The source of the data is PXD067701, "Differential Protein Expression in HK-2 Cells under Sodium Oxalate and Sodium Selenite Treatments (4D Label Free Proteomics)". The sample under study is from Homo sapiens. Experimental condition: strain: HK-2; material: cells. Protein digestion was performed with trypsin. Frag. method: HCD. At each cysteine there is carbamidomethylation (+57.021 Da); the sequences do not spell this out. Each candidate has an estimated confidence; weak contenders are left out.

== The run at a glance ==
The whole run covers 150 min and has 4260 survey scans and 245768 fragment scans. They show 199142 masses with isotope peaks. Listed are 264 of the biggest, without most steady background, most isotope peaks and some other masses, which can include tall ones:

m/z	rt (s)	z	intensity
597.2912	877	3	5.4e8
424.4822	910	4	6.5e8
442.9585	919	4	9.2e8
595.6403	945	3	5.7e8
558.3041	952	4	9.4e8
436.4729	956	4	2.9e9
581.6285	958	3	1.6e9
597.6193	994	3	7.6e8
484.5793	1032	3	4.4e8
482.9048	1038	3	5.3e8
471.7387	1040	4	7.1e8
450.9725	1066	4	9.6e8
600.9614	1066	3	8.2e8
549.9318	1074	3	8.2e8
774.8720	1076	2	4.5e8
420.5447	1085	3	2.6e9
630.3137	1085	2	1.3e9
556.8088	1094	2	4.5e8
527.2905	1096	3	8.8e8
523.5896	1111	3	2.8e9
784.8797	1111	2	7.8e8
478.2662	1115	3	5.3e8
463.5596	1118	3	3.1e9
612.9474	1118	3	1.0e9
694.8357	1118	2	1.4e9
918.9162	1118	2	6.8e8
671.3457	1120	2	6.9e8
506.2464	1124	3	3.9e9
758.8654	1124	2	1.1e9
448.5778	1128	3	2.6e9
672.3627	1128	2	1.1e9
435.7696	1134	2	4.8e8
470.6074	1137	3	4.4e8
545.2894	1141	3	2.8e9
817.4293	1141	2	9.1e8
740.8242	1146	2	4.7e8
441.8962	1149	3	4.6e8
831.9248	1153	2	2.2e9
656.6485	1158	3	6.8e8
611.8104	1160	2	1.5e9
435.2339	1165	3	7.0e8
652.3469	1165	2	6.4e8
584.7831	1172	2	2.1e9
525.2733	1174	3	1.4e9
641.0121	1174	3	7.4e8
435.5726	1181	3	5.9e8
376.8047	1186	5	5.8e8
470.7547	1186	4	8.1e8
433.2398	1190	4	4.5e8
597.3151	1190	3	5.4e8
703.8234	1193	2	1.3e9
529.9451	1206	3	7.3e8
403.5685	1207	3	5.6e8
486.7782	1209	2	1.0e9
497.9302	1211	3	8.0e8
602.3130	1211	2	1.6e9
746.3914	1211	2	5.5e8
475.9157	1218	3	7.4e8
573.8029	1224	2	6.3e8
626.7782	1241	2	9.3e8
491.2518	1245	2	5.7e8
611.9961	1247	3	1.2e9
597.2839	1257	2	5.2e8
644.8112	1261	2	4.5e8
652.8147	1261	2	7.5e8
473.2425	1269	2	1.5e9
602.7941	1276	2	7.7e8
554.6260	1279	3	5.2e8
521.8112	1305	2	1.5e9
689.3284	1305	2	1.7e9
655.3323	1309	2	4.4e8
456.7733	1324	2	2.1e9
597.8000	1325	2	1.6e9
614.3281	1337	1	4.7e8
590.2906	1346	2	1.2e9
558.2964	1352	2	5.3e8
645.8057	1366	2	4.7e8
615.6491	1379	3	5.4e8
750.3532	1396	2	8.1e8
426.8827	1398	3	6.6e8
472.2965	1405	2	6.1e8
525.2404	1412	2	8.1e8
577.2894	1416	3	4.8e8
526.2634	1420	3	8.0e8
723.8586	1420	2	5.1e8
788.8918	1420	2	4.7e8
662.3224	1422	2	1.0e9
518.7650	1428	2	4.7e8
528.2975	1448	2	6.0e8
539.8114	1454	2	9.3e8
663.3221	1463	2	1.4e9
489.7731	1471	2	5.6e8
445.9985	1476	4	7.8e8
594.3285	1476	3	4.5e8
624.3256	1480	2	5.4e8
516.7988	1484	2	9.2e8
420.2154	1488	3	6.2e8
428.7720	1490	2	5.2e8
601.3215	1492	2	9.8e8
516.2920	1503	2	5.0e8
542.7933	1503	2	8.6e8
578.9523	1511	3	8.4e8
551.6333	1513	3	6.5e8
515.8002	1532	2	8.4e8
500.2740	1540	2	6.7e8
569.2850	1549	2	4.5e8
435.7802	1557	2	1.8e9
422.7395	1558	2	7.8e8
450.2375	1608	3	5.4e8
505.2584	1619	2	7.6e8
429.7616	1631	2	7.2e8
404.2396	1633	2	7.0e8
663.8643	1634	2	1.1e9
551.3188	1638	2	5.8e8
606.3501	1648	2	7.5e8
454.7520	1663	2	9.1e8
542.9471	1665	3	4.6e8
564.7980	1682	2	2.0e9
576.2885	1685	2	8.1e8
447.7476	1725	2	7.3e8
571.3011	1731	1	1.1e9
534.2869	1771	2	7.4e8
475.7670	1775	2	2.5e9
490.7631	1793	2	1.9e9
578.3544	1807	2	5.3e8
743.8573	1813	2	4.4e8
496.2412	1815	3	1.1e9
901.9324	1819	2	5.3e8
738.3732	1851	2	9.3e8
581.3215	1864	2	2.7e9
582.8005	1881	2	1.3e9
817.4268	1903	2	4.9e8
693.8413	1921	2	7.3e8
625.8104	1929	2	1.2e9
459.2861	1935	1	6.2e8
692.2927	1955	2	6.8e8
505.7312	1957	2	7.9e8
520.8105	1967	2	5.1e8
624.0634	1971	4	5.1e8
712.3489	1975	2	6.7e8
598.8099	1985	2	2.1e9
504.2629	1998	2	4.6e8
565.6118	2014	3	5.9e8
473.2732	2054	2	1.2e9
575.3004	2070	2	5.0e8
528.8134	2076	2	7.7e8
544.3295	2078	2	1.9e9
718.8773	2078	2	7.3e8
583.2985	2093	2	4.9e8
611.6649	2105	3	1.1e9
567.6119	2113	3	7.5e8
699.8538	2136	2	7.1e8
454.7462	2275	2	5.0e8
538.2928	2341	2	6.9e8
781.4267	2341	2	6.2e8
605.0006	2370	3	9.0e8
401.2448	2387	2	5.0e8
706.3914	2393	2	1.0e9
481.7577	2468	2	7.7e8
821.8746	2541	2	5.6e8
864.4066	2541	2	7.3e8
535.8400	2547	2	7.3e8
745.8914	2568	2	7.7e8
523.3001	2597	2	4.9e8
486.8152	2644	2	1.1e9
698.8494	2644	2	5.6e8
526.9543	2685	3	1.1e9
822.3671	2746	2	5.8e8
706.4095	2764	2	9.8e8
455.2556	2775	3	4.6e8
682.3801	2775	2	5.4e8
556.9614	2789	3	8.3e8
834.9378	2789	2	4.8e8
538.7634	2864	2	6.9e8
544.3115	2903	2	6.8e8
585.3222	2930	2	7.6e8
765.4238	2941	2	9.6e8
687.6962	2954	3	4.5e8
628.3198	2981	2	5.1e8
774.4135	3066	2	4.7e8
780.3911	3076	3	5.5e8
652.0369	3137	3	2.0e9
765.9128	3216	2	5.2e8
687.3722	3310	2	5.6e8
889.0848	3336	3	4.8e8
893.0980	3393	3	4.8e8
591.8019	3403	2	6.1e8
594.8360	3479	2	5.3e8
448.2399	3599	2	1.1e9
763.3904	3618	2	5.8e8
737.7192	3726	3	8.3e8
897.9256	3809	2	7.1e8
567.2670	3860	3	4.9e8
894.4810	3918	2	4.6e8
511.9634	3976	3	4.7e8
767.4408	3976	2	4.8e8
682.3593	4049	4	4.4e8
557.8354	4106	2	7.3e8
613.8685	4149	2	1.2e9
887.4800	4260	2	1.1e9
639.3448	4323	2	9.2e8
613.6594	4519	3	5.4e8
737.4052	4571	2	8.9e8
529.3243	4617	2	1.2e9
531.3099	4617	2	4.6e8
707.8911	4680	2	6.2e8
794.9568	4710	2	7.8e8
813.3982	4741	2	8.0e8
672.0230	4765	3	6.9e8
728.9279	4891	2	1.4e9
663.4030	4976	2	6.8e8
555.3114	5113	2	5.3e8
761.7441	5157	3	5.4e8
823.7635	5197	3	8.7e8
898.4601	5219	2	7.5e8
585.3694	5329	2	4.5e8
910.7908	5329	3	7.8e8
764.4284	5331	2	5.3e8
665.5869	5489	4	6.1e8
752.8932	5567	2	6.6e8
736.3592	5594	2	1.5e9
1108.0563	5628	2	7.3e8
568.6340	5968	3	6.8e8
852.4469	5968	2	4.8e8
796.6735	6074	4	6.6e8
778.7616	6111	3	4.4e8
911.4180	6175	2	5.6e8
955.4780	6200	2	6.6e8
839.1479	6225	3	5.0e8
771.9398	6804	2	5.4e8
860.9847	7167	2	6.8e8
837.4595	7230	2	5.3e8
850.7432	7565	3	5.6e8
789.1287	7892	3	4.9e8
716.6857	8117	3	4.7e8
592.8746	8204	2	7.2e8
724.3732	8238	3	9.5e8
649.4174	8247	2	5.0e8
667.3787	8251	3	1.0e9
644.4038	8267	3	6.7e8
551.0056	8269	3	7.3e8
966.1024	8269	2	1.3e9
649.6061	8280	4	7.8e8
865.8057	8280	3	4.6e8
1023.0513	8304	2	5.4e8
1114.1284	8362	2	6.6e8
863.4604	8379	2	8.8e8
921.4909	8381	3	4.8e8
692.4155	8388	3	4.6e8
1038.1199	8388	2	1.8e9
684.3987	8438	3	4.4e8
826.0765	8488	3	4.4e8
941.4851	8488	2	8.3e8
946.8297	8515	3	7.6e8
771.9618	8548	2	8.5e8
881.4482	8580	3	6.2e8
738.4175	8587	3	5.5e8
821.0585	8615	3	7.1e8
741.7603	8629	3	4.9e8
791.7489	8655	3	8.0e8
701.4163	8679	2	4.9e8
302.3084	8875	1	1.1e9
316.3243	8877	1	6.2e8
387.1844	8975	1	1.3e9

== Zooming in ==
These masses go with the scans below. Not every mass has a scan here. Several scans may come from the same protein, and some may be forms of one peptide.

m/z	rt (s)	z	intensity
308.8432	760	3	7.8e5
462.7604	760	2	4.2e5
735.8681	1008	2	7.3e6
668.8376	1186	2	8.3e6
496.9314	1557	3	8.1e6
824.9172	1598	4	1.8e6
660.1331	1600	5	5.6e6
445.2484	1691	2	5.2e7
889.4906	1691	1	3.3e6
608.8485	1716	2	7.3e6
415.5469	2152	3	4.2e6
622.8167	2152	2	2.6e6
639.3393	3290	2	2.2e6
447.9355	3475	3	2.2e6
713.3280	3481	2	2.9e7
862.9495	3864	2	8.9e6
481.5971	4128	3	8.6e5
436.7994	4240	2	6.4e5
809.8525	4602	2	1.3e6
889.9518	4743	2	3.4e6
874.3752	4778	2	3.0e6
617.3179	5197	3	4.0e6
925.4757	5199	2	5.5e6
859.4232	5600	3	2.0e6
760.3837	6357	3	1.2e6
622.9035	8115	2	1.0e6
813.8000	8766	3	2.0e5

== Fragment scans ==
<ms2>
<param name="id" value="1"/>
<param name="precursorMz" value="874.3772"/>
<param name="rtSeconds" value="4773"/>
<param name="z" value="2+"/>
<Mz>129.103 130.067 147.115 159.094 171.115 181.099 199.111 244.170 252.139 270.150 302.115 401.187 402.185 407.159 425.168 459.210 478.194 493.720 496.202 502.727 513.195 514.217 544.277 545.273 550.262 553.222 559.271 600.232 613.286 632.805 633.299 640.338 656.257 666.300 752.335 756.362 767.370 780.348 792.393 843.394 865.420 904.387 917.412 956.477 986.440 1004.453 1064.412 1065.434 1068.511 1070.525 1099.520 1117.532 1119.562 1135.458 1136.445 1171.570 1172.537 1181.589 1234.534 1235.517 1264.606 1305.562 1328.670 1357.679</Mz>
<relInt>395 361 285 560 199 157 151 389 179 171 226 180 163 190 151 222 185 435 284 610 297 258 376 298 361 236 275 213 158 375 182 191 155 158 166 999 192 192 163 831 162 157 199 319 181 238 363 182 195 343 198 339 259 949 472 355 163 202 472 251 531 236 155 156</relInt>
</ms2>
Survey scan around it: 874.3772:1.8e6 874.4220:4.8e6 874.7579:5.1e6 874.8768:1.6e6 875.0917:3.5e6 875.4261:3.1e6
Matched peaks: 147.115: y1 | 656.257: y5 | 904.387: y7 | 1064.412: y8 | 1135.458: y9 | 1234.534: y10 | 1305.562: y11 | 752.335: y13++ | 514.217: b5 | 613.286: b6 | 129.103: y1-H2O | 425.168: b4-H2O | 496.202: b5-H2O | 666.300: b7-H2O
Leading candidate: EDPTAVACTFSCMMK (confidence 0.99)
Protein: Coatomer subunit gamma-1 (COPG1, Q9Y678)

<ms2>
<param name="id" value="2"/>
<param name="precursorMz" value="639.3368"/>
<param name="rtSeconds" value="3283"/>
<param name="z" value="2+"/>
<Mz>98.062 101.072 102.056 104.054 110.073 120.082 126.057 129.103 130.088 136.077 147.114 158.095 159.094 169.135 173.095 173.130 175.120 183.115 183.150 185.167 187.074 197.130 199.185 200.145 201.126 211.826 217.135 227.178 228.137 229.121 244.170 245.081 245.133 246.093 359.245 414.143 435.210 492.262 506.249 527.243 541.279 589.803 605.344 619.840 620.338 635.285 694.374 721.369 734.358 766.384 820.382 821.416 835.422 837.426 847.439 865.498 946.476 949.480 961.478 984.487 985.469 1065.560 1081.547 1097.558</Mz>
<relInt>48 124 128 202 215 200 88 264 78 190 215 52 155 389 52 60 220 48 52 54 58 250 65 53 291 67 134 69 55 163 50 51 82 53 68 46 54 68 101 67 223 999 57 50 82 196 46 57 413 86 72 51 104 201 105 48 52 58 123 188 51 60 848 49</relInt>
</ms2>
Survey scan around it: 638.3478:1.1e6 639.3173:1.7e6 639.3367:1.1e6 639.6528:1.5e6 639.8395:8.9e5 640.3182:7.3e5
Matched peaks: 175.120: y1 | 359.245: y3 | 766.384: y6 | 837.426: y7 | 984.487: y8 | 1081.547: y9 | 541.279: y9++ | 589.803: y10++ | 197.130: b2 | 158.095: y1-NH3 | 820.382: y7-NH3 | 169.135: a2 | 201.126: int DI-CO | 217.135: int PF-CO | 229.121: int DI | 245.081: int ED | 245.133: int PF | 102.056: E immonium | 120.082: F immonium | 136.077: Y immonium
Leading candidate: VPPFAYEDIAR (confidence 0.99)
Protein: GDH/6PGL endoplasmic bifunctional protein (H6PD, O95479)

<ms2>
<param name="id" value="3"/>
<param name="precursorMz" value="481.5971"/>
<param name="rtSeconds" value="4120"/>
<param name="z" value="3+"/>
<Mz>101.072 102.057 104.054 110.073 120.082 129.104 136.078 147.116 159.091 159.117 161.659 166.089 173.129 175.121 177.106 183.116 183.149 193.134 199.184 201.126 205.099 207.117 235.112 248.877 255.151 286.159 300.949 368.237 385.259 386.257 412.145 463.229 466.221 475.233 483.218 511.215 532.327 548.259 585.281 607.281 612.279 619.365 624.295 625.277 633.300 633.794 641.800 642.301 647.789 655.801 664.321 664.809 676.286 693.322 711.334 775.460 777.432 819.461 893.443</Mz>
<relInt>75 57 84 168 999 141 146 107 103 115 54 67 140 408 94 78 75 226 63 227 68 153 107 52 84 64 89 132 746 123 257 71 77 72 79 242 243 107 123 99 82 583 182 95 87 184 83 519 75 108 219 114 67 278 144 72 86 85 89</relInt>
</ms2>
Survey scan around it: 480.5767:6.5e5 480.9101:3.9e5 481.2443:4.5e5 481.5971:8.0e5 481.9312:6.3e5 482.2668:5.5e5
Matched peaks: 175.121: y1 | 385.259: y3 | 193.134: y3++ | 532.327: y4 | 619.365: y5 | 412.145: b3 | 511.215: b4 | 624.295: b5 | 711.334: b6 | 368.237: y3-NH3 | 607.281: b5-NH3 | 693.322: b6-H2O | 893.443: b8-H2O | 483.218: a4 | 173.129: int LS-CO | 183.116: int LS-H2O | 201.126: int LS | 207.117: int SF-CO | 235.112: int SF | 110.073: H immonium | 120.082: F immonium
Leading candidate: CNHVLSLSFPIR (confidence 0.99)
Protein: Glutamate dehydrogenase 1, mitochondrial (GLUD1, P00367) (or a close relative)

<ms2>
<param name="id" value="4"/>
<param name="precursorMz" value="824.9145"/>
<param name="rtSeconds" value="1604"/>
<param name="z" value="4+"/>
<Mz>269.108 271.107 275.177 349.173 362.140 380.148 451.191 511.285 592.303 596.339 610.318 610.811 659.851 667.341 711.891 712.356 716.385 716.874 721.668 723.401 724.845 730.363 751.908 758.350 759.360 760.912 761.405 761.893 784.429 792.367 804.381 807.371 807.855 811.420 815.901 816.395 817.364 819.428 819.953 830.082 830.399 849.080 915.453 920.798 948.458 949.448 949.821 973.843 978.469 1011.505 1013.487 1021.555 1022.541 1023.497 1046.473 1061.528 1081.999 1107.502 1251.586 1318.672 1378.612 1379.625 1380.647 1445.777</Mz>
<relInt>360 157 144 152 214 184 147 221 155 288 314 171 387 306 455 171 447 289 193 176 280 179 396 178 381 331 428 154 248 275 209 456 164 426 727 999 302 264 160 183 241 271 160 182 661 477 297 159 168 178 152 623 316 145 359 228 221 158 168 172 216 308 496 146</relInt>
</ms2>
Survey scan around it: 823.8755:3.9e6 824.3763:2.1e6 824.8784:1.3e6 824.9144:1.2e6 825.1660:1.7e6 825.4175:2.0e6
Matched peaks: 811.420: y8 | 1021.555: y10 | 511.285: y10++ | 819.428: y16++ | 592.303: y17+++ | 830.082: y23+++ | 849.080: y24+++ | 380.148: b3 | 451.191: b4 | 759.360: b21+++ | 1379.625: b26++ | 362.140: b3-H2O
Leading candidate: DTYASTIGHYDINAHACVTGKPISQGGIHGR (confidence 0.90)
Protein: Glutamate dehydrogenase 1, mitochondrial (GLUD1, P00367) (or a close relative)

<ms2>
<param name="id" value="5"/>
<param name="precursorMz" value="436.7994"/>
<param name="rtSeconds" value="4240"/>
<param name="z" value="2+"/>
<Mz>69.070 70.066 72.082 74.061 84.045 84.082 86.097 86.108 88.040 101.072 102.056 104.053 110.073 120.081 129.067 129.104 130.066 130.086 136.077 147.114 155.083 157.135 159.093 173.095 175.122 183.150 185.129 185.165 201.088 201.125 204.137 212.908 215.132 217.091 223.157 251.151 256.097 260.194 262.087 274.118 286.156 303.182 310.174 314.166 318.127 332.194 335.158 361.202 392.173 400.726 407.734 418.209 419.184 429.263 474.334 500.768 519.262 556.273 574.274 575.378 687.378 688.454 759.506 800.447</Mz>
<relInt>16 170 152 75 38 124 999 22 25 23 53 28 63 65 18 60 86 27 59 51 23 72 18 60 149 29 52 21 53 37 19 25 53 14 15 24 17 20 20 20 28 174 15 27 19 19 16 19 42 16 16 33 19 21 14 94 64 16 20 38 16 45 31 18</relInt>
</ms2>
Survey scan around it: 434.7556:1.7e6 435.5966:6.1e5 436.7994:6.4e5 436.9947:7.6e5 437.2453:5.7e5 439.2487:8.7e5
Matched peaks: 147.114: y1 | 260.194: y2 | 474.334: y4 | 575.378: y5 | 688.454: y6 | 759.506: y7 | 185.129: b2 | 129.104: y1-H2O | 130.086: y1-NH3 | 157.135: a2 | 74.061: T immonium | 84.082: K-NH3 immonium | 86.097: L/I immonium
Leading candidate: LAITTLLK (confidence 0.85)
Protein: Coatomer subunit gamma-1 (COPG1, Q9Y678) (or a close relative)

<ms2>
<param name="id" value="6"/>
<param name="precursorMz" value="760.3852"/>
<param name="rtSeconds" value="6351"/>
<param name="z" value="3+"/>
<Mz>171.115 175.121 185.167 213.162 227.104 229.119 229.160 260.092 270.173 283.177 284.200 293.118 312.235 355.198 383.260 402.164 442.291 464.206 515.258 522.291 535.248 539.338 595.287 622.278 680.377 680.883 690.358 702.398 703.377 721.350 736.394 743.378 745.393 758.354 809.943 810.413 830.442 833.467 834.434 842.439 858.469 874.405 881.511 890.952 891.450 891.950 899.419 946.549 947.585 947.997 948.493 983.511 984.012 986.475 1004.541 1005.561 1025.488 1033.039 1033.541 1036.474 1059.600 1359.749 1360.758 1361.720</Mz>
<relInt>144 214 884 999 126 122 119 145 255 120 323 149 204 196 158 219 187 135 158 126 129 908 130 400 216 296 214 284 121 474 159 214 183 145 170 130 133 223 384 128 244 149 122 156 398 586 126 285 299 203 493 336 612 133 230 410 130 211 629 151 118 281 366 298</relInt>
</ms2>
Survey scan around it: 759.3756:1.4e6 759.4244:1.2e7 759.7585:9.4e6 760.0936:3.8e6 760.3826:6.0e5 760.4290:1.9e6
Matched peaks: 464.206: y4 | 535.248: y5 | 622.278: y6 | 721.350: y7 | 834.434: y8 | 171.115: b2 | 284.200: b3 | 842.439: b8
Leading candidate: LGISDVAWSSDSNLLVSASDDK (confidence 0.90)
Protein: WD repeat-containing protein 5 (WDR5, P61964)

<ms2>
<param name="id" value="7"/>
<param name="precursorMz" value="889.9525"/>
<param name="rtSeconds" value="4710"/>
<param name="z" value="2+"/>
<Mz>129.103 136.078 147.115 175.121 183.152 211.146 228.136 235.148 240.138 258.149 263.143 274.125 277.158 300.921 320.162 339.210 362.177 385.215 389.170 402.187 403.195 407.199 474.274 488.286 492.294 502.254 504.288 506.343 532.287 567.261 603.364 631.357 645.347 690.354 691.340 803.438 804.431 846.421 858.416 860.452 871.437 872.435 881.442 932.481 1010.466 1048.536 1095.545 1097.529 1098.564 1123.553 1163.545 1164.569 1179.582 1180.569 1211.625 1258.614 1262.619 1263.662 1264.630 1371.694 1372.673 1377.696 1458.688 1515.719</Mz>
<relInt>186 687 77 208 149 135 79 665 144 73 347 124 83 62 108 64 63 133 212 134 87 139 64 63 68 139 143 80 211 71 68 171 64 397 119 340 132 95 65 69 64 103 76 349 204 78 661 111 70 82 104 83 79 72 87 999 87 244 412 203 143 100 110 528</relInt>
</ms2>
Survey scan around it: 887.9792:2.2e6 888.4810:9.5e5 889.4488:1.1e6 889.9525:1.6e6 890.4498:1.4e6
Matched peaks: 175.121: y1 | 488.286: y4 | 860.452: y7 | 1048.536: y9 | 1264.630: y11 | 1377.696: y12 | 274.125: b2 | 402.187: b3 | 1163.545: b10 | 1458.688: b13-NH3 | 881.442: precursor-NH3++
Leading candidate: LCQITDSTMLQAIER (confidence 0.75)
Protein: Coatomer subunit gamma-1 (COPG1, Q9Y678), if the peptide is right

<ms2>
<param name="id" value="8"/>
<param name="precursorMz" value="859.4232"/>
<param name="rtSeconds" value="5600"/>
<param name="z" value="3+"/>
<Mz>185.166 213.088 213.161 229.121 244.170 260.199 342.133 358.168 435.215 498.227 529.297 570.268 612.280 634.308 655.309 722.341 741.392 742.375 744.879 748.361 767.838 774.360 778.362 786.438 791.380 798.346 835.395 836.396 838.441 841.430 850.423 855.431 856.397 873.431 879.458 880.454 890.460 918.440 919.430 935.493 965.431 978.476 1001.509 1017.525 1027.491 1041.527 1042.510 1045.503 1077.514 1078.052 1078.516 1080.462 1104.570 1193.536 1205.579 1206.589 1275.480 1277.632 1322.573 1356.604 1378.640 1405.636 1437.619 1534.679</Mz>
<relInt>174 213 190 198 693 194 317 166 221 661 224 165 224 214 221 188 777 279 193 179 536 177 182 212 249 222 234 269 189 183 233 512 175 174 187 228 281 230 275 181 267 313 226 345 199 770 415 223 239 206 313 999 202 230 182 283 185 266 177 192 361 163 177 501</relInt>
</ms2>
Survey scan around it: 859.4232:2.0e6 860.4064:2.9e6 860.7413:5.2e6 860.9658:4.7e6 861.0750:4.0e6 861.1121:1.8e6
Matched peaks: 244.170: y2 | 529.297: y5 | 741.392: y7 | 855.431: y8 | 1041.527: y9 | 791.380: b7 | 890.460: b8 | 918.440: b17++ | 835.395: y16-NH3++ | 774.360: b7-NH3 | 873.431: b8-NH3 | 1405.636: b14-NH3 | 1206.589: b23-H2O++
Leading candidate: FGAK(carb)CIAVGESDGSIWNPDGIDPK (confidence 0.40)
Protein: Glutamate dehydrogenase 1, mitochondrial (GLUD1, P00367) (or a close relative), if the peptide is right

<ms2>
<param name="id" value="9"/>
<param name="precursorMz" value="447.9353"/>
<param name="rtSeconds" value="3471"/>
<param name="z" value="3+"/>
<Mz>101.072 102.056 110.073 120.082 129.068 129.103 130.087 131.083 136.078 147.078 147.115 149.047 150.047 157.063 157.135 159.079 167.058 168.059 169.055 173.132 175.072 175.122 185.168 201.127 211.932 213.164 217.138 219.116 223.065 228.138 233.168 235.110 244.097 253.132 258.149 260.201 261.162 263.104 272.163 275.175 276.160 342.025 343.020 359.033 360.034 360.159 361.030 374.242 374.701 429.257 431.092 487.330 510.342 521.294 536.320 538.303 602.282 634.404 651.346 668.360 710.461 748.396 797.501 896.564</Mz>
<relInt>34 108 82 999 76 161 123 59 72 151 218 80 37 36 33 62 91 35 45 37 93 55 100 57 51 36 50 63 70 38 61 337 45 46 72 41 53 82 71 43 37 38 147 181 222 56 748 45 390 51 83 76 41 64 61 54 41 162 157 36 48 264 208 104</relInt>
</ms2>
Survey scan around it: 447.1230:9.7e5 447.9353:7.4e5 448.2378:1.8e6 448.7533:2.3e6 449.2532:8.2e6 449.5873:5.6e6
Matched peaks: 147.115: y1 | 260.201: y2 | 510.342: y4 | 710.461: y6 | 797.501: y7 | 896.564: y8 | 175.072: b2 | 129.103: y1-H2O | 130.087: y1-NH3 | 157.063: b2-H2O | 244.097: b3-H2O | 147.078: a2 | 110.073: H immonium
Leading candidate: SSSALVSSLHLLK (confidence 0.99)
Protein: Coatomer subunit gamma-1 (COPG1, Q9Y678)

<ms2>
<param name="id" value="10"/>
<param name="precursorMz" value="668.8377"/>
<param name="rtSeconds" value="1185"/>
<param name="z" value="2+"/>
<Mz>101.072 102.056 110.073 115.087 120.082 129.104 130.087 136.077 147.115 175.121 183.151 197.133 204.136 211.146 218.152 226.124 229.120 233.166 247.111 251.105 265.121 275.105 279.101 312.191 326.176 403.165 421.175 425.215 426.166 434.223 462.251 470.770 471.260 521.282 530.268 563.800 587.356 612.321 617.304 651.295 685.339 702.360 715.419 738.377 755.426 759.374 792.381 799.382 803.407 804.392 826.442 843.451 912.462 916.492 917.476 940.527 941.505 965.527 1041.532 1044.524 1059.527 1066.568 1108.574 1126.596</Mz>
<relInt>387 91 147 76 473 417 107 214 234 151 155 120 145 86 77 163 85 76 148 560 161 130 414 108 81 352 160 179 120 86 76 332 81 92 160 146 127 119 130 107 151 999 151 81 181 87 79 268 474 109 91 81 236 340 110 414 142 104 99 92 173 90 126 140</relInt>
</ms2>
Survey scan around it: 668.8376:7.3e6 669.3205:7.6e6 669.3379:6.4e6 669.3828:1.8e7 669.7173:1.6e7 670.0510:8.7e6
Matched peaks: 175.121: y1 | 702.360: y6 | 803.407: y7 | 916.492: y8 | 421.175: b3 | 685.339: y6-NH3 | 275.105: b2-H2O | 403.165: b3-H2O | 617.304: b5-H2O | 102.056: a1 | 265.121: a2 | 101.072: Q immonium | 136.077: Y immonium
Leading candidate: EYQLTPTNTNR (confidence 0.99)
Protein: Sorting nexin-9 (SNX9, Q9Y5X1)

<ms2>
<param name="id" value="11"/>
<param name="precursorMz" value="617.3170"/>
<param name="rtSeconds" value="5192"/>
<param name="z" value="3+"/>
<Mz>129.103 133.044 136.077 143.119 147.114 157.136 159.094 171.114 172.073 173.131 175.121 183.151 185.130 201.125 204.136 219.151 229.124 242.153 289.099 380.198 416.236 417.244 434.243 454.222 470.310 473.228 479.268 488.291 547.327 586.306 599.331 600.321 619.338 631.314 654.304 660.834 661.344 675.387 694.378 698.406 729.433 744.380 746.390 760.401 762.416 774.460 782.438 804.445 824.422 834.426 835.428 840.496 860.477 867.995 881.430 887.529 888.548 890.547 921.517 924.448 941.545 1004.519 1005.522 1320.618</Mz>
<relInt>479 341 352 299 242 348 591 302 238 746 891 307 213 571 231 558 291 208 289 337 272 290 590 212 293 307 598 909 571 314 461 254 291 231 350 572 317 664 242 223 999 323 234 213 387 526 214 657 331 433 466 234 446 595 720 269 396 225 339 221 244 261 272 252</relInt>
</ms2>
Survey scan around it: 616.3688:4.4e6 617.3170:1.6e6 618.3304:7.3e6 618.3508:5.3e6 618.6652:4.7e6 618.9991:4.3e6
Matched peaks: 175.121: y1 | 417.244: y3 | 488.291: y4 | 729.433: y6 | 860.477: y7 | 185.130: b2 | 473.228: b4 | 586.306: b5 | 599.331: y5-NH3 | 744.380: y13-H2O++ | 881.430: y15-NH3++ | 157.136: a2 | 133.044: C(cam) immonium
Leading candidate: ALCQITDSTMLQAIER (confidence 0.90)
Protein: Coatomer subunit gamma-1 (COPG1, Q9Y678)

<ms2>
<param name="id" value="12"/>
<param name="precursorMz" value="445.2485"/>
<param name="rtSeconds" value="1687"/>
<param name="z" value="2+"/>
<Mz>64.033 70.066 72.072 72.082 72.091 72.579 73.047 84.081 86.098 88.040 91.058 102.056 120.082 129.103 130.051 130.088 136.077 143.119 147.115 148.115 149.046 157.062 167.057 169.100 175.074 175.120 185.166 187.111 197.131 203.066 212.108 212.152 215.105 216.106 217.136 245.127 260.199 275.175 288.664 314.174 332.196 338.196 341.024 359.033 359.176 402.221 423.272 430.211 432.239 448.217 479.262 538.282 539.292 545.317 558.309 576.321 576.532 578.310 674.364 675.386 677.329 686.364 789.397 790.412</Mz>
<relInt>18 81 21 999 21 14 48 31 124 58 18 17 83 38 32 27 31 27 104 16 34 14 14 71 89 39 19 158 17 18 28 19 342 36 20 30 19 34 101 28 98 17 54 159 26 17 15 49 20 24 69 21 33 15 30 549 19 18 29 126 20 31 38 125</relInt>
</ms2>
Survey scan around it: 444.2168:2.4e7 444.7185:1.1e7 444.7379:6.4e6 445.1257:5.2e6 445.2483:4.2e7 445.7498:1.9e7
Matched peaks: 147.115: y1 | 275.175: y3 | 332.196: y4 | 479.262: y5 | 576.321: y6 | 288.664: y6++ | 675.386: y7 | 338.196: y7++ | 790.412: y8 | 215.105: b2 | 314.174: b3 | 129.103: y1-H2O | 130.088: y1-NH3 | 187.111: a2 | 197.131: int VP | 359.176: int PFGG | 430.211: int PFGGA | 70.066: P immonium | 72.082: V immonium | 84.081: K-NH3 immonium | 88.040: D immonium | 120.082: F immonium | 216.106: b2 13C
Leading candidate: VDVPFGGAK (confidence 0.99)
Protein: Glutamate dehydrogenase 1, mitochondrial (GLUD1, P00367) (or a close relative)

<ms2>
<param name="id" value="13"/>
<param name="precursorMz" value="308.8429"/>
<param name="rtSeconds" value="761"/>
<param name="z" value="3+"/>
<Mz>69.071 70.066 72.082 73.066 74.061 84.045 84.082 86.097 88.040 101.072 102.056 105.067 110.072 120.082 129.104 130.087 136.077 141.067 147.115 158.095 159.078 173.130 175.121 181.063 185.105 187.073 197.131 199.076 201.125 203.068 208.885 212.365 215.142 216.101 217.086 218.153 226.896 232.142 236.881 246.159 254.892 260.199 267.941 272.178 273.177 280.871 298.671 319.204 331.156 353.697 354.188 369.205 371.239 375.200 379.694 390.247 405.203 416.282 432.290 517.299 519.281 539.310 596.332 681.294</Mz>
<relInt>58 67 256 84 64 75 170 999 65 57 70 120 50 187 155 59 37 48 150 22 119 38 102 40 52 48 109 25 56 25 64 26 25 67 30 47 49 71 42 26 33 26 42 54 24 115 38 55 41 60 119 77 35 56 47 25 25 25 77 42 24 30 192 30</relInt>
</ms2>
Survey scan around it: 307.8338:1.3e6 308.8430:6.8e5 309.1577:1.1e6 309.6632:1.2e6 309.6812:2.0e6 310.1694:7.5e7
Matched peaks: 175.121: y1 | 232.142: y2 | 369.205: y3 | 185.105: y3++ | 539.310: y5 | 596.332: y6 | 298.671: y6++ | 201.125: b2 | 158.095: y1-NH3 | 354.188: y7-NH3++ | 173.130: a2 | 84.045: Q-NH3 immonium | 86.097: L/I immonium | 101.072: Q immonium | 110.072: H immonium
Leading candidate: ISQGGIHGR (confidence 0.99)
Protein: Glutamate dehydrogenase 1, mitochondrial (GLUD1, P00367) (or a close relative)

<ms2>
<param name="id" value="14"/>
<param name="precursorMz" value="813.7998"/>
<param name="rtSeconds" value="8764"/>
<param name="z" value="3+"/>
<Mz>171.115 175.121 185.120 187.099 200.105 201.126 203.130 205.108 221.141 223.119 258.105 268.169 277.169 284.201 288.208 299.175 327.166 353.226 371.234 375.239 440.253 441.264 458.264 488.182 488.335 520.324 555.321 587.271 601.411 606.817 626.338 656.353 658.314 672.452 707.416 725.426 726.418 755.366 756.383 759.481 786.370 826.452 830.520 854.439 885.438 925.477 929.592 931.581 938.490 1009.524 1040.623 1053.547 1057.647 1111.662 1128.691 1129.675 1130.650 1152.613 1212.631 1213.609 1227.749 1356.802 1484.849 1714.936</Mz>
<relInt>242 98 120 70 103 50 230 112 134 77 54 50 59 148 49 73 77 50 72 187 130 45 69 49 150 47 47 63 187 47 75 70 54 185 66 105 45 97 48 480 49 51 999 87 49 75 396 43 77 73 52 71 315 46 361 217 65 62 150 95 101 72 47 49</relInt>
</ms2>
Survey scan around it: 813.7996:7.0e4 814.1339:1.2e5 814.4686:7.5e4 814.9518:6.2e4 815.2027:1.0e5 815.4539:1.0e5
Matched peaks: 175.121: y1 | 288.208: y2 | 375.239: y3 | 601.411: y5 | 672.452: y6 | 759.481: y7 | 830.520: y8 | 929.592: y9 | 1057.647: y10 | 1128.691: y11 | 1227.749: y12 | 1356.802: y13 | 1484.849: y14 | 1714.936: y16 | 171.115: b2 | 284.201: b3 | 371.234: b4 | 458.264: b5 | 555.321: b6 | 725.426: b8 | 1212.631: b12 | 1040.623: y10-NH3 | 520.324: y10-H2O++ | 1111.662: y11-NH3 | 353.226: b4-H2O | 440.253: b5-H2O | 707.416: b8-H2O | 200.105: int AQ | 201.126: int LS | 268.169: int PAV | 299.175: int VAQ
Leading candidate: AVLSSPAVTEQEVAQVASAILSLR (confidence 0.99)
Protein: Laminin subunit beta-3 (LAMB3, Q13751)

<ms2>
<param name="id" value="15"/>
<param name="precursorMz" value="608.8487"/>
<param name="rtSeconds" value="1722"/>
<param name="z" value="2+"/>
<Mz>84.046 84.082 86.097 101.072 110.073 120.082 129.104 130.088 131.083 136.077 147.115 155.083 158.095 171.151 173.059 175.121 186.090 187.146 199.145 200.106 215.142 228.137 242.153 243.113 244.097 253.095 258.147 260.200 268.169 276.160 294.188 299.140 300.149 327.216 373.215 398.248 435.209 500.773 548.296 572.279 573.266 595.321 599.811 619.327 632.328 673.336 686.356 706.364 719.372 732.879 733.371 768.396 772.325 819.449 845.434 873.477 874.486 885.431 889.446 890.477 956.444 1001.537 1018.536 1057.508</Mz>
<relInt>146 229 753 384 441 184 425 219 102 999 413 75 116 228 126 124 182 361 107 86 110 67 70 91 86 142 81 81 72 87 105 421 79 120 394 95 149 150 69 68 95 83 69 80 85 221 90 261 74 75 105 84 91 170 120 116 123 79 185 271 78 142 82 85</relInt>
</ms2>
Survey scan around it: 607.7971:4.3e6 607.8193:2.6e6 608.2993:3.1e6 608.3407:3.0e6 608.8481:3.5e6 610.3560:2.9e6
Matched peaks: 147.115: y1 | 435.209: y3 | 548.296: y4 | 619.327: y5 | 706.364: y6 | 819.449: y7 | 890.477: y8 | 1018.536: y9 | 199.145: b2 | 398.248: b4 | 129.104: y1-H2O | 130.088: y1-NH3 | 258.147: y2-NH3 | 873.477: y8-NH3 | 1001.537: y9-NH3 | 500.773: y9-H2O++ | 171.151: a2 | 84.046: Q-NH3 immonium | 84.082: K-NH3 immonium | 86.097: L/I immonium | 101.072: Q immonium | 874.486: y8-NH3 13C
Leading candidate: VVQAISALCQK (confidence 0.99)
Protein: Coatomer subunit gamma-1 (COPG1, Q9Y678) (or a close relative)

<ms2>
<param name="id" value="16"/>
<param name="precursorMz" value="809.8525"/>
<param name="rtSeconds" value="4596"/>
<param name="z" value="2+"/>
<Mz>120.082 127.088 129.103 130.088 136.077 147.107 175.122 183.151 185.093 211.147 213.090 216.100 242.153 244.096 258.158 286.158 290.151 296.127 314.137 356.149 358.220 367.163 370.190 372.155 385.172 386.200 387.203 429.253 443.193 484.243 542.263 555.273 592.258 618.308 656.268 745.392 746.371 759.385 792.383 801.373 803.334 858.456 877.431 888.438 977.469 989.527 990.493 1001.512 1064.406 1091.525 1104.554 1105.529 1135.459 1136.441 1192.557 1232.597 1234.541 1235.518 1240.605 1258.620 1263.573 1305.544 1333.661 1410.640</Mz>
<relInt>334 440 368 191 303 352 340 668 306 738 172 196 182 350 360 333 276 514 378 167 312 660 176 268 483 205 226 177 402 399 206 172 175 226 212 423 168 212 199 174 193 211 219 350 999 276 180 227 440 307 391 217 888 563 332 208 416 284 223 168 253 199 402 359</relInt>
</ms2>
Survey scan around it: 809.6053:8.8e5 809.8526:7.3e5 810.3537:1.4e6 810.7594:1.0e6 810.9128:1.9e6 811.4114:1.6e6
Relative to scan 1, the neutral mass is about 129.05 Da lighter. Recurring here: scan 1's y5, y8, y9 and y11. Shifted by that mass: scan 1's b5 to 385.172 (b4 here), b6 to 484.243 (b5 here).
Matched peaks: 656.268: y5 | 803.334: y6 | 1064.406: y8 | 1135.459: y9 | 1305.544: y11 | 213.090: b2 | 314.137: b3 | 385.172: b4 | 484.243: b5 | 555.273: b6 | 129.103: y1-H2O | 130.088: y1-NH3 | 296.127: b3-H2O | 367.163: b4-H2O | 185.093: a2 | 242.153: int AVA | 120.082: F immonium
Leading candidate: DPTAVACTFSCMMK (confidence 0.99)
Protein: Coatomer subunit gamma-1 (COPG1, Q9Y678)

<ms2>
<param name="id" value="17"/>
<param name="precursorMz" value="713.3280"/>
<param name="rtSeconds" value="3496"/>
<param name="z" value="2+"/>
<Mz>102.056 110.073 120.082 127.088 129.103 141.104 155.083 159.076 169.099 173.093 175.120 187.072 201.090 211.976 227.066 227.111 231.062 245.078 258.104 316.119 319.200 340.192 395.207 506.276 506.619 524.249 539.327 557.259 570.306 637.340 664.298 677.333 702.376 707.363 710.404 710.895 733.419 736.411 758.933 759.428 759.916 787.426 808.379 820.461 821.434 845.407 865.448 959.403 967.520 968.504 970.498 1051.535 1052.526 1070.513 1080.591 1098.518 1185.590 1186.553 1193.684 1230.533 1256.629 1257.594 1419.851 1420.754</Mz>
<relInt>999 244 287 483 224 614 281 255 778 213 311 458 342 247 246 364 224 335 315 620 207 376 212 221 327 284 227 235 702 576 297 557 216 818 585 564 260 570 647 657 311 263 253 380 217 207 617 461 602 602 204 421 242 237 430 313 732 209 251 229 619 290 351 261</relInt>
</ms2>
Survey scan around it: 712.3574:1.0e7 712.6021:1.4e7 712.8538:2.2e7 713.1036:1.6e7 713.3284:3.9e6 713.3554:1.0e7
Matched peaks: 175.120: y1 | 395.207: y3 | 524.249: y4 | 637.340: y5 | 736.411: y6 | 865.448: y7 | 1051.535: y8 | 231.062: b2 | 102.056: E immonium
Leading candidate: DDGSWEVIEGYR (confidence 0.90)
Protein: Glutamate dehydrogenase 1, mitochondrial (GLUD1, P00367) (or a close relative)
Another precursor seems to contribute: IGEEQSAEDAEDGPPELLFIHGGHTAK, charge 4, m/z 712.60; its peaks: 319.200: y3 | 557.259: b5 | 570.306: y6 | 707.363: y7 | 959.403: b9 | 967.520: y9 | 1193.684: y11

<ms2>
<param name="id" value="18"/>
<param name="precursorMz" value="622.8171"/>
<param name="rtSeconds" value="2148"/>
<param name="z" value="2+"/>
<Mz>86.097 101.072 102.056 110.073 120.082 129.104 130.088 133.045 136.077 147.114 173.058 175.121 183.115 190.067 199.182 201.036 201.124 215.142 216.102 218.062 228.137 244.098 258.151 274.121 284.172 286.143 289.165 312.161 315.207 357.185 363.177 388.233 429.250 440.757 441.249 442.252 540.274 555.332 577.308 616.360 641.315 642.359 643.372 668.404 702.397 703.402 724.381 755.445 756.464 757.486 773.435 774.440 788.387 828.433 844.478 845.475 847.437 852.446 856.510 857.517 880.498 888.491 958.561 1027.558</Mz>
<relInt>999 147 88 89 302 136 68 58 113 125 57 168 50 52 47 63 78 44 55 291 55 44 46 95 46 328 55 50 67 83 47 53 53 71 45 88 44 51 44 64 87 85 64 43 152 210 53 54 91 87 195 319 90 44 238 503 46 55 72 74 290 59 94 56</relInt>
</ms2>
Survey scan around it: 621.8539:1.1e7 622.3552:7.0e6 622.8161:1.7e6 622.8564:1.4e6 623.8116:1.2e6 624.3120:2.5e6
Matched peaks: 147.114: y1 | 284.172: y2 | 555.332: y5 | 880.498: y8 | 440.757: y8++ | 1027.558: y9 | 218.062: b2 | 129.104: y1-H2O | 130.088: y1-NH3 | 190.067: a2 | 86.097: L/I immonium | 110.073: H immonium | 120.082: F immonium | 133.045: C(cam) immonium
Leading candidate: GCFPDIIGTHK (confidence 0.99)
Protein: Sorting nexin-9 (SNX9, Q9Y5X1)

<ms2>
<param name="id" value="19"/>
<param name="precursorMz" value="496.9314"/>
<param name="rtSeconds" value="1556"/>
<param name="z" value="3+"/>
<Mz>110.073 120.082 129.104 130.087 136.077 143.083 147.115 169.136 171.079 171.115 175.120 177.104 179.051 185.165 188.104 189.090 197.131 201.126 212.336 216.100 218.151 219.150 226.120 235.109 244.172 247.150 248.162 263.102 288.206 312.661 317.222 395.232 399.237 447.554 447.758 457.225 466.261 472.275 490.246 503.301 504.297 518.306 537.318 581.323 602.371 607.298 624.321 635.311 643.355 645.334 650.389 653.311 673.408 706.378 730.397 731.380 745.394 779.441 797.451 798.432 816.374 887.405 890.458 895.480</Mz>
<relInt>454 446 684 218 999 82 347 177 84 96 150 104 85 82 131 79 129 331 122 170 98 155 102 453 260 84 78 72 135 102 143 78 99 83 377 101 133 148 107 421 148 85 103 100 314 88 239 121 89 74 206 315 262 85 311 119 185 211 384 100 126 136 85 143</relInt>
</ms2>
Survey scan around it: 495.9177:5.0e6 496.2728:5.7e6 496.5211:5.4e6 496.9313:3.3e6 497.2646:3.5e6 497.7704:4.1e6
Matched peaks: 175.120: y1 | 288.206: y2 | 503.301: y4 | 602.371: y5 | 673.408: y6 | 490.246: b5 | 653.311: b6 | 816.374: b7 | 887.405: b8 | 399.237: y3-NH3 | 110.073: H immonium | 136.077: Y immonium
Leading candidate: HPPSAYYAVSQLR (confidence 0.99)
Protein: Laminin subunit beta-3 (LAMB3, Q13751)

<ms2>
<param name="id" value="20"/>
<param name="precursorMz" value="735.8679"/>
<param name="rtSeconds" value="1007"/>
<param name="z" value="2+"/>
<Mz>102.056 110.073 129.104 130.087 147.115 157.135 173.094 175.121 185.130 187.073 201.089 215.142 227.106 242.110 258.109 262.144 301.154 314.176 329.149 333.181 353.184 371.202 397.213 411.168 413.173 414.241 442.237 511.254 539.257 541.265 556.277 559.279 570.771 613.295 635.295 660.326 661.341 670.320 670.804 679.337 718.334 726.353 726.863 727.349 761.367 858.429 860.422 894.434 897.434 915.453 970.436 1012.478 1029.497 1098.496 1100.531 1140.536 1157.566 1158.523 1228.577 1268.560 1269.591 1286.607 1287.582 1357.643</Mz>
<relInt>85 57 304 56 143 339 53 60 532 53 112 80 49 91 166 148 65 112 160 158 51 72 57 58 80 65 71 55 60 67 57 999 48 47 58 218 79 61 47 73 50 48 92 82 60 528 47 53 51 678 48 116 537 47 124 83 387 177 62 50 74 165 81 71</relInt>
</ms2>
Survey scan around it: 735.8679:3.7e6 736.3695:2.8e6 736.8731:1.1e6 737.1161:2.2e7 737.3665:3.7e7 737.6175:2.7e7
Matched peaks: 147.115: y1 | 262.144: y2 | 333.181: y3 | 559.279: y5 | 660.326: y6 | 761.367: y7 | 858.429: y8 | 915.453: y9 | 1029.497: y10 | 1100.531: y11 | 1157.566: y12 | 1286.607: y13 | 1357.643: y14 | 185.130: b2 | 314.176: b3 | 371.202: b4 | 442.237: b5 | 556.277: b6 | 613.295: b7 | 129.104: y1-H2O | 130.087: y1-NH3 | 541.265: y5-H2O | 897.434: y9-H2O | 1012.478: y10-NH3 | 1140.536: y12-NH3 | 570.771: y12-NH3++ | 1269.591: y13-NH3 | 635.295: y13-NH3++ | 670.320: y14-H2O++ | 670.804: y14-NH3++ | 353.184: b4-H2O | 539.257: b6-NH3 | 894.434: b10-H2O | 157.135: a2 | 414.241: a5 | 726.863: precursor-H2O++ | 727.349: precursor-NH3++ | 173.094: int AE-CO | 187.073: int EG | 201.089: int AE | 227.106: int PE | 258.109: int AEG | 329.149: int AEGA | 397.213: int PTTP | 413.173: int PEAD | 102.056: E immonium
Leading candidate: IAEGANGPTTPEADK (confidence 0.99)
Protein: Glutamate dehydrogenase 1, mitochondrial (GLUD1, P00367) (or a close relative)

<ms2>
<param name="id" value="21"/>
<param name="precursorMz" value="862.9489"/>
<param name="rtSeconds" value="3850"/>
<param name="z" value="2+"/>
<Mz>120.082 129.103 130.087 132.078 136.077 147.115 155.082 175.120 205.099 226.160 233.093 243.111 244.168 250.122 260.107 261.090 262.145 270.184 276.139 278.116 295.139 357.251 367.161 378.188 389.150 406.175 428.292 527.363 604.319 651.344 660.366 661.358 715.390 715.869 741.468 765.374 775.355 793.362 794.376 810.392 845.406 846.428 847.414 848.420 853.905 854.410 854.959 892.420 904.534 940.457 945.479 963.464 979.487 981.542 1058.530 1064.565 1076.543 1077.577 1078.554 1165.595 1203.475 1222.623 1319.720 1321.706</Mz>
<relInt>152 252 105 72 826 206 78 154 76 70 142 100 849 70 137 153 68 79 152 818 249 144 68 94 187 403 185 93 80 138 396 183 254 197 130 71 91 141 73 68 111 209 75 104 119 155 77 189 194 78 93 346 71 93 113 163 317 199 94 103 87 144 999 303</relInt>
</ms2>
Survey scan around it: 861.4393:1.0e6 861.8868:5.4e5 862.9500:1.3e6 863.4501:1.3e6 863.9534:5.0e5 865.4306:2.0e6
Matched peaks: 147.115: y1 | 244.168: y2 | 357.251: y3 | 428.292: y4 | 527.363: y5 | 1319.720: y12 | 660.366: y12++ | 278.116: b2 | 406.175: b3 | 129.103: y1-H2O | 130.087: y1-NH3 | 226.160: y2-H2O | 651.344: y12-H2O++ | 715.390: y13-H2O++ | 715.869: y13-NH3++ | 260.107: b2-H2O | 261.090: b2-NH3 | 389.150: b3-NH3 | 250.122: a2 | 378.188: a3 | 155.082: int PG | 243.111: int NQ | 136.077: Y immonium
Leading candidate: YNQPGTCYTLVALPK (confidence 0.99)
Protein: Coatomer subunit gamma-1 (COPG1, Q9Y678)

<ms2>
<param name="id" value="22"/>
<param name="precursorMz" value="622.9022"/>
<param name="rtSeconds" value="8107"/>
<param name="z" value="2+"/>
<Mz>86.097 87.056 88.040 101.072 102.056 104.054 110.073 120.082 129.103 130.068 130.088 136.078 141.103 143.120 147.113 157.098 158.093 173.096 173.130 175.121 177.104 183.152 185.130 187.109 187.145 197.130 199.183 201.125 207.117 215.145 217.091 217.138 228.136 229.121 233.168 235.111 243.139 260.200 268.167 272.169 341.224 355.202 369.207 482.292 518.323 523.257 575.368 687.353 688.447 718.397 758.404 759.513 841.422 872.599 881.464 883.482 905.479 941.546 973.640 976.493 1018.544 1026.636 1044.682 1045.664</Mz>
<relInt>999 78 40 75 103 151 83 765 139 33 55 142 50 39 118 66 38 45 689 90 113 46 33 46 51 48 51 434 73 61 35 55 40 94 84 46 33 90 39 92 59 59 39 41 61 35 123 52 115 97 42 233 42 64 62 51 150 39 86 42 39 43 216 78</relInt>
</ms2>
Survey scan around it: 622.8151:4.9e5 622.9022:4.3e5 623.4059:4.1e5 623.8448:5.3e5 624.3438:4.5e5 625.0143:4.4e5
Relative to scan 5, the neutral mass is about 372.21 Da heavier. Shared peaks include that scan's y1, y2, y5, y6 and y7.
Matched peaks: 147.113: y1 | 260.200: y2 | 575.368: y5 | 688.447: y6 | 759.513: y7 | 872.599: y8 | 973.640: y9 | 1044.682: y10 | 201.125: b2 | 272.169: b3 | 129.103: y1-H2O | 130.088: y1-NH3 | 1026.636: y10-H2O | 355.202: b4-H2O | 173.130: a2 | 185.130: int IA | 86.097: L/I immonium
Leading candidate: SIATLAITTLLK (confidence 0.99)
Protein: Coatomer subunit gamma-1 (COPG1, Q9Y678) (or a close relative)

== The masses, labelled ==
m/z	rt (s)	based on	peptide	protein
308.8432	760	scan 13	ISQGGIHGR	GLUD1 (or a close relative)
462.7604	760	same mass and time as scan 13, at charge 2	ISQGGIHGR	GLUD1 (or a close relative)
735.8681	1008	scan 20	IAEGANGPTTPEADK	GLUD1 (or a close relative)
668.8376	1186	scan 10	EYQLTPTNTNR	SNX9
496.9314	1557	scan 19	HPPSAYYAVSQLR	LAMB3
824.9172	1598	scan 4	DTYASTIGHYDINAHACVTGKPISQGGIHGR	GLUD1 (or a close relative)
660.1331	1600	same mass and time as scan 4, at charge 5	DTYASTIGHYDINAHACVTGKPISQGGIHGR	GLUD1 (or a close relative)
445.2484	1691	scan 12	VDVPFGGAK	GLUD1 (or a close relative)
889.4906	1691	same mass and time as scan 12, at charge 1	VDVPFGGAK	GLUD1 (or a close relative)
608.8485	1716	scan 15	VVQAISALCQK	COPG1 (or a close relative)
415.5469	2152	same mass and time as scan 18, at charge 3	GCFPDIIGTHK	SNX9
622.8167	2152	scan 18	GCFPDIIGTHK	SNX9
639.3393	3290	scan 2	VPPFAYEDIAR	H6PD
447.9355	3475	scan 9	SSSALVSSLHLLK	COPG1
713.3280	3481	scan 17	DDGSWEVIEGYR	GLUD1 (or a close relative)
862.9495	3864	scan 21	YNQPGTCYTLVALPK	COPG1
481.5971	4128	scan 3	CNHVLSLSFPIR	GLUD1 (or a close relative)
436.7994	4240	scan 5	LAITTLLK	COPG1 (or a close relative)
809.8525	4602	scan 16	DPTAVACTFSCMMK	COPG1
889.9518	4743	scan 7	LCQITDSTMLQAIER (uncertain)	COPG1, if the peptide is right
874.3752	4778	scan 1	EDPTAVACTFSCMMK	COPG1
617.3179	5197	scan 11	ALCQITDSTMLQAIER	COPG1
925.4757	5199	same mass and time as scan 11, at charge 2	ALCQITDSTMLQAIER	COPG1
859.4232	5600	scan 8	FGAK(carb)CIAVGESDGSIWNPDGIDPK (only a guess)	GLUD1 (or a close relative), if the peptide is right
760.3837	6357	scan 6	LGISDVAWSSDSNLLVSASDDK	WDR5
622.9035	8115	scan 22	SIATLAITTLLK	COPG1 (or a close relative)
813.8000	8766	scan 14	AVLSSPAVTEQEVAQVASAILSLR	LAMB3

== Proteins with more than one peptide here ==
- Scans 1, 5, 9, 11, 15, 16, 21 and 22: 8 peptides of Coatomer subunit gamma-1 (COPG1, Q9Y678). These scans cover residues 127-142, 156-168, 339-350, 379-389 and 700-729 of its 874 residues. 3 of the peptides could also come from a close relative. Scan 7 may belong here too.
- Scans 3, 4, 12, 13, 17 and 20: 6 peptides of Glutamate dehydrogenase 1, mitochondrial (GLUD1, P00367). These scans cover residues 112-123, 125-136, 175-183, 238-268 and 401-415 of its 558 residues. Each could also come from a close relative. Scan 8 may belong here too.
- Scans 10 and 18: 2 peptides of Sorting nexin-9 (SNX9, Q9Y5X1). These scans cover residues 271-281 and 501-511 of its 595 residues.
- Scans 14 and 19: 2 peptides of Laminin subunit beta-3 (LAMB3, Q13751). These scans cover residues 233-245 and 636-659 of its 1172 residues.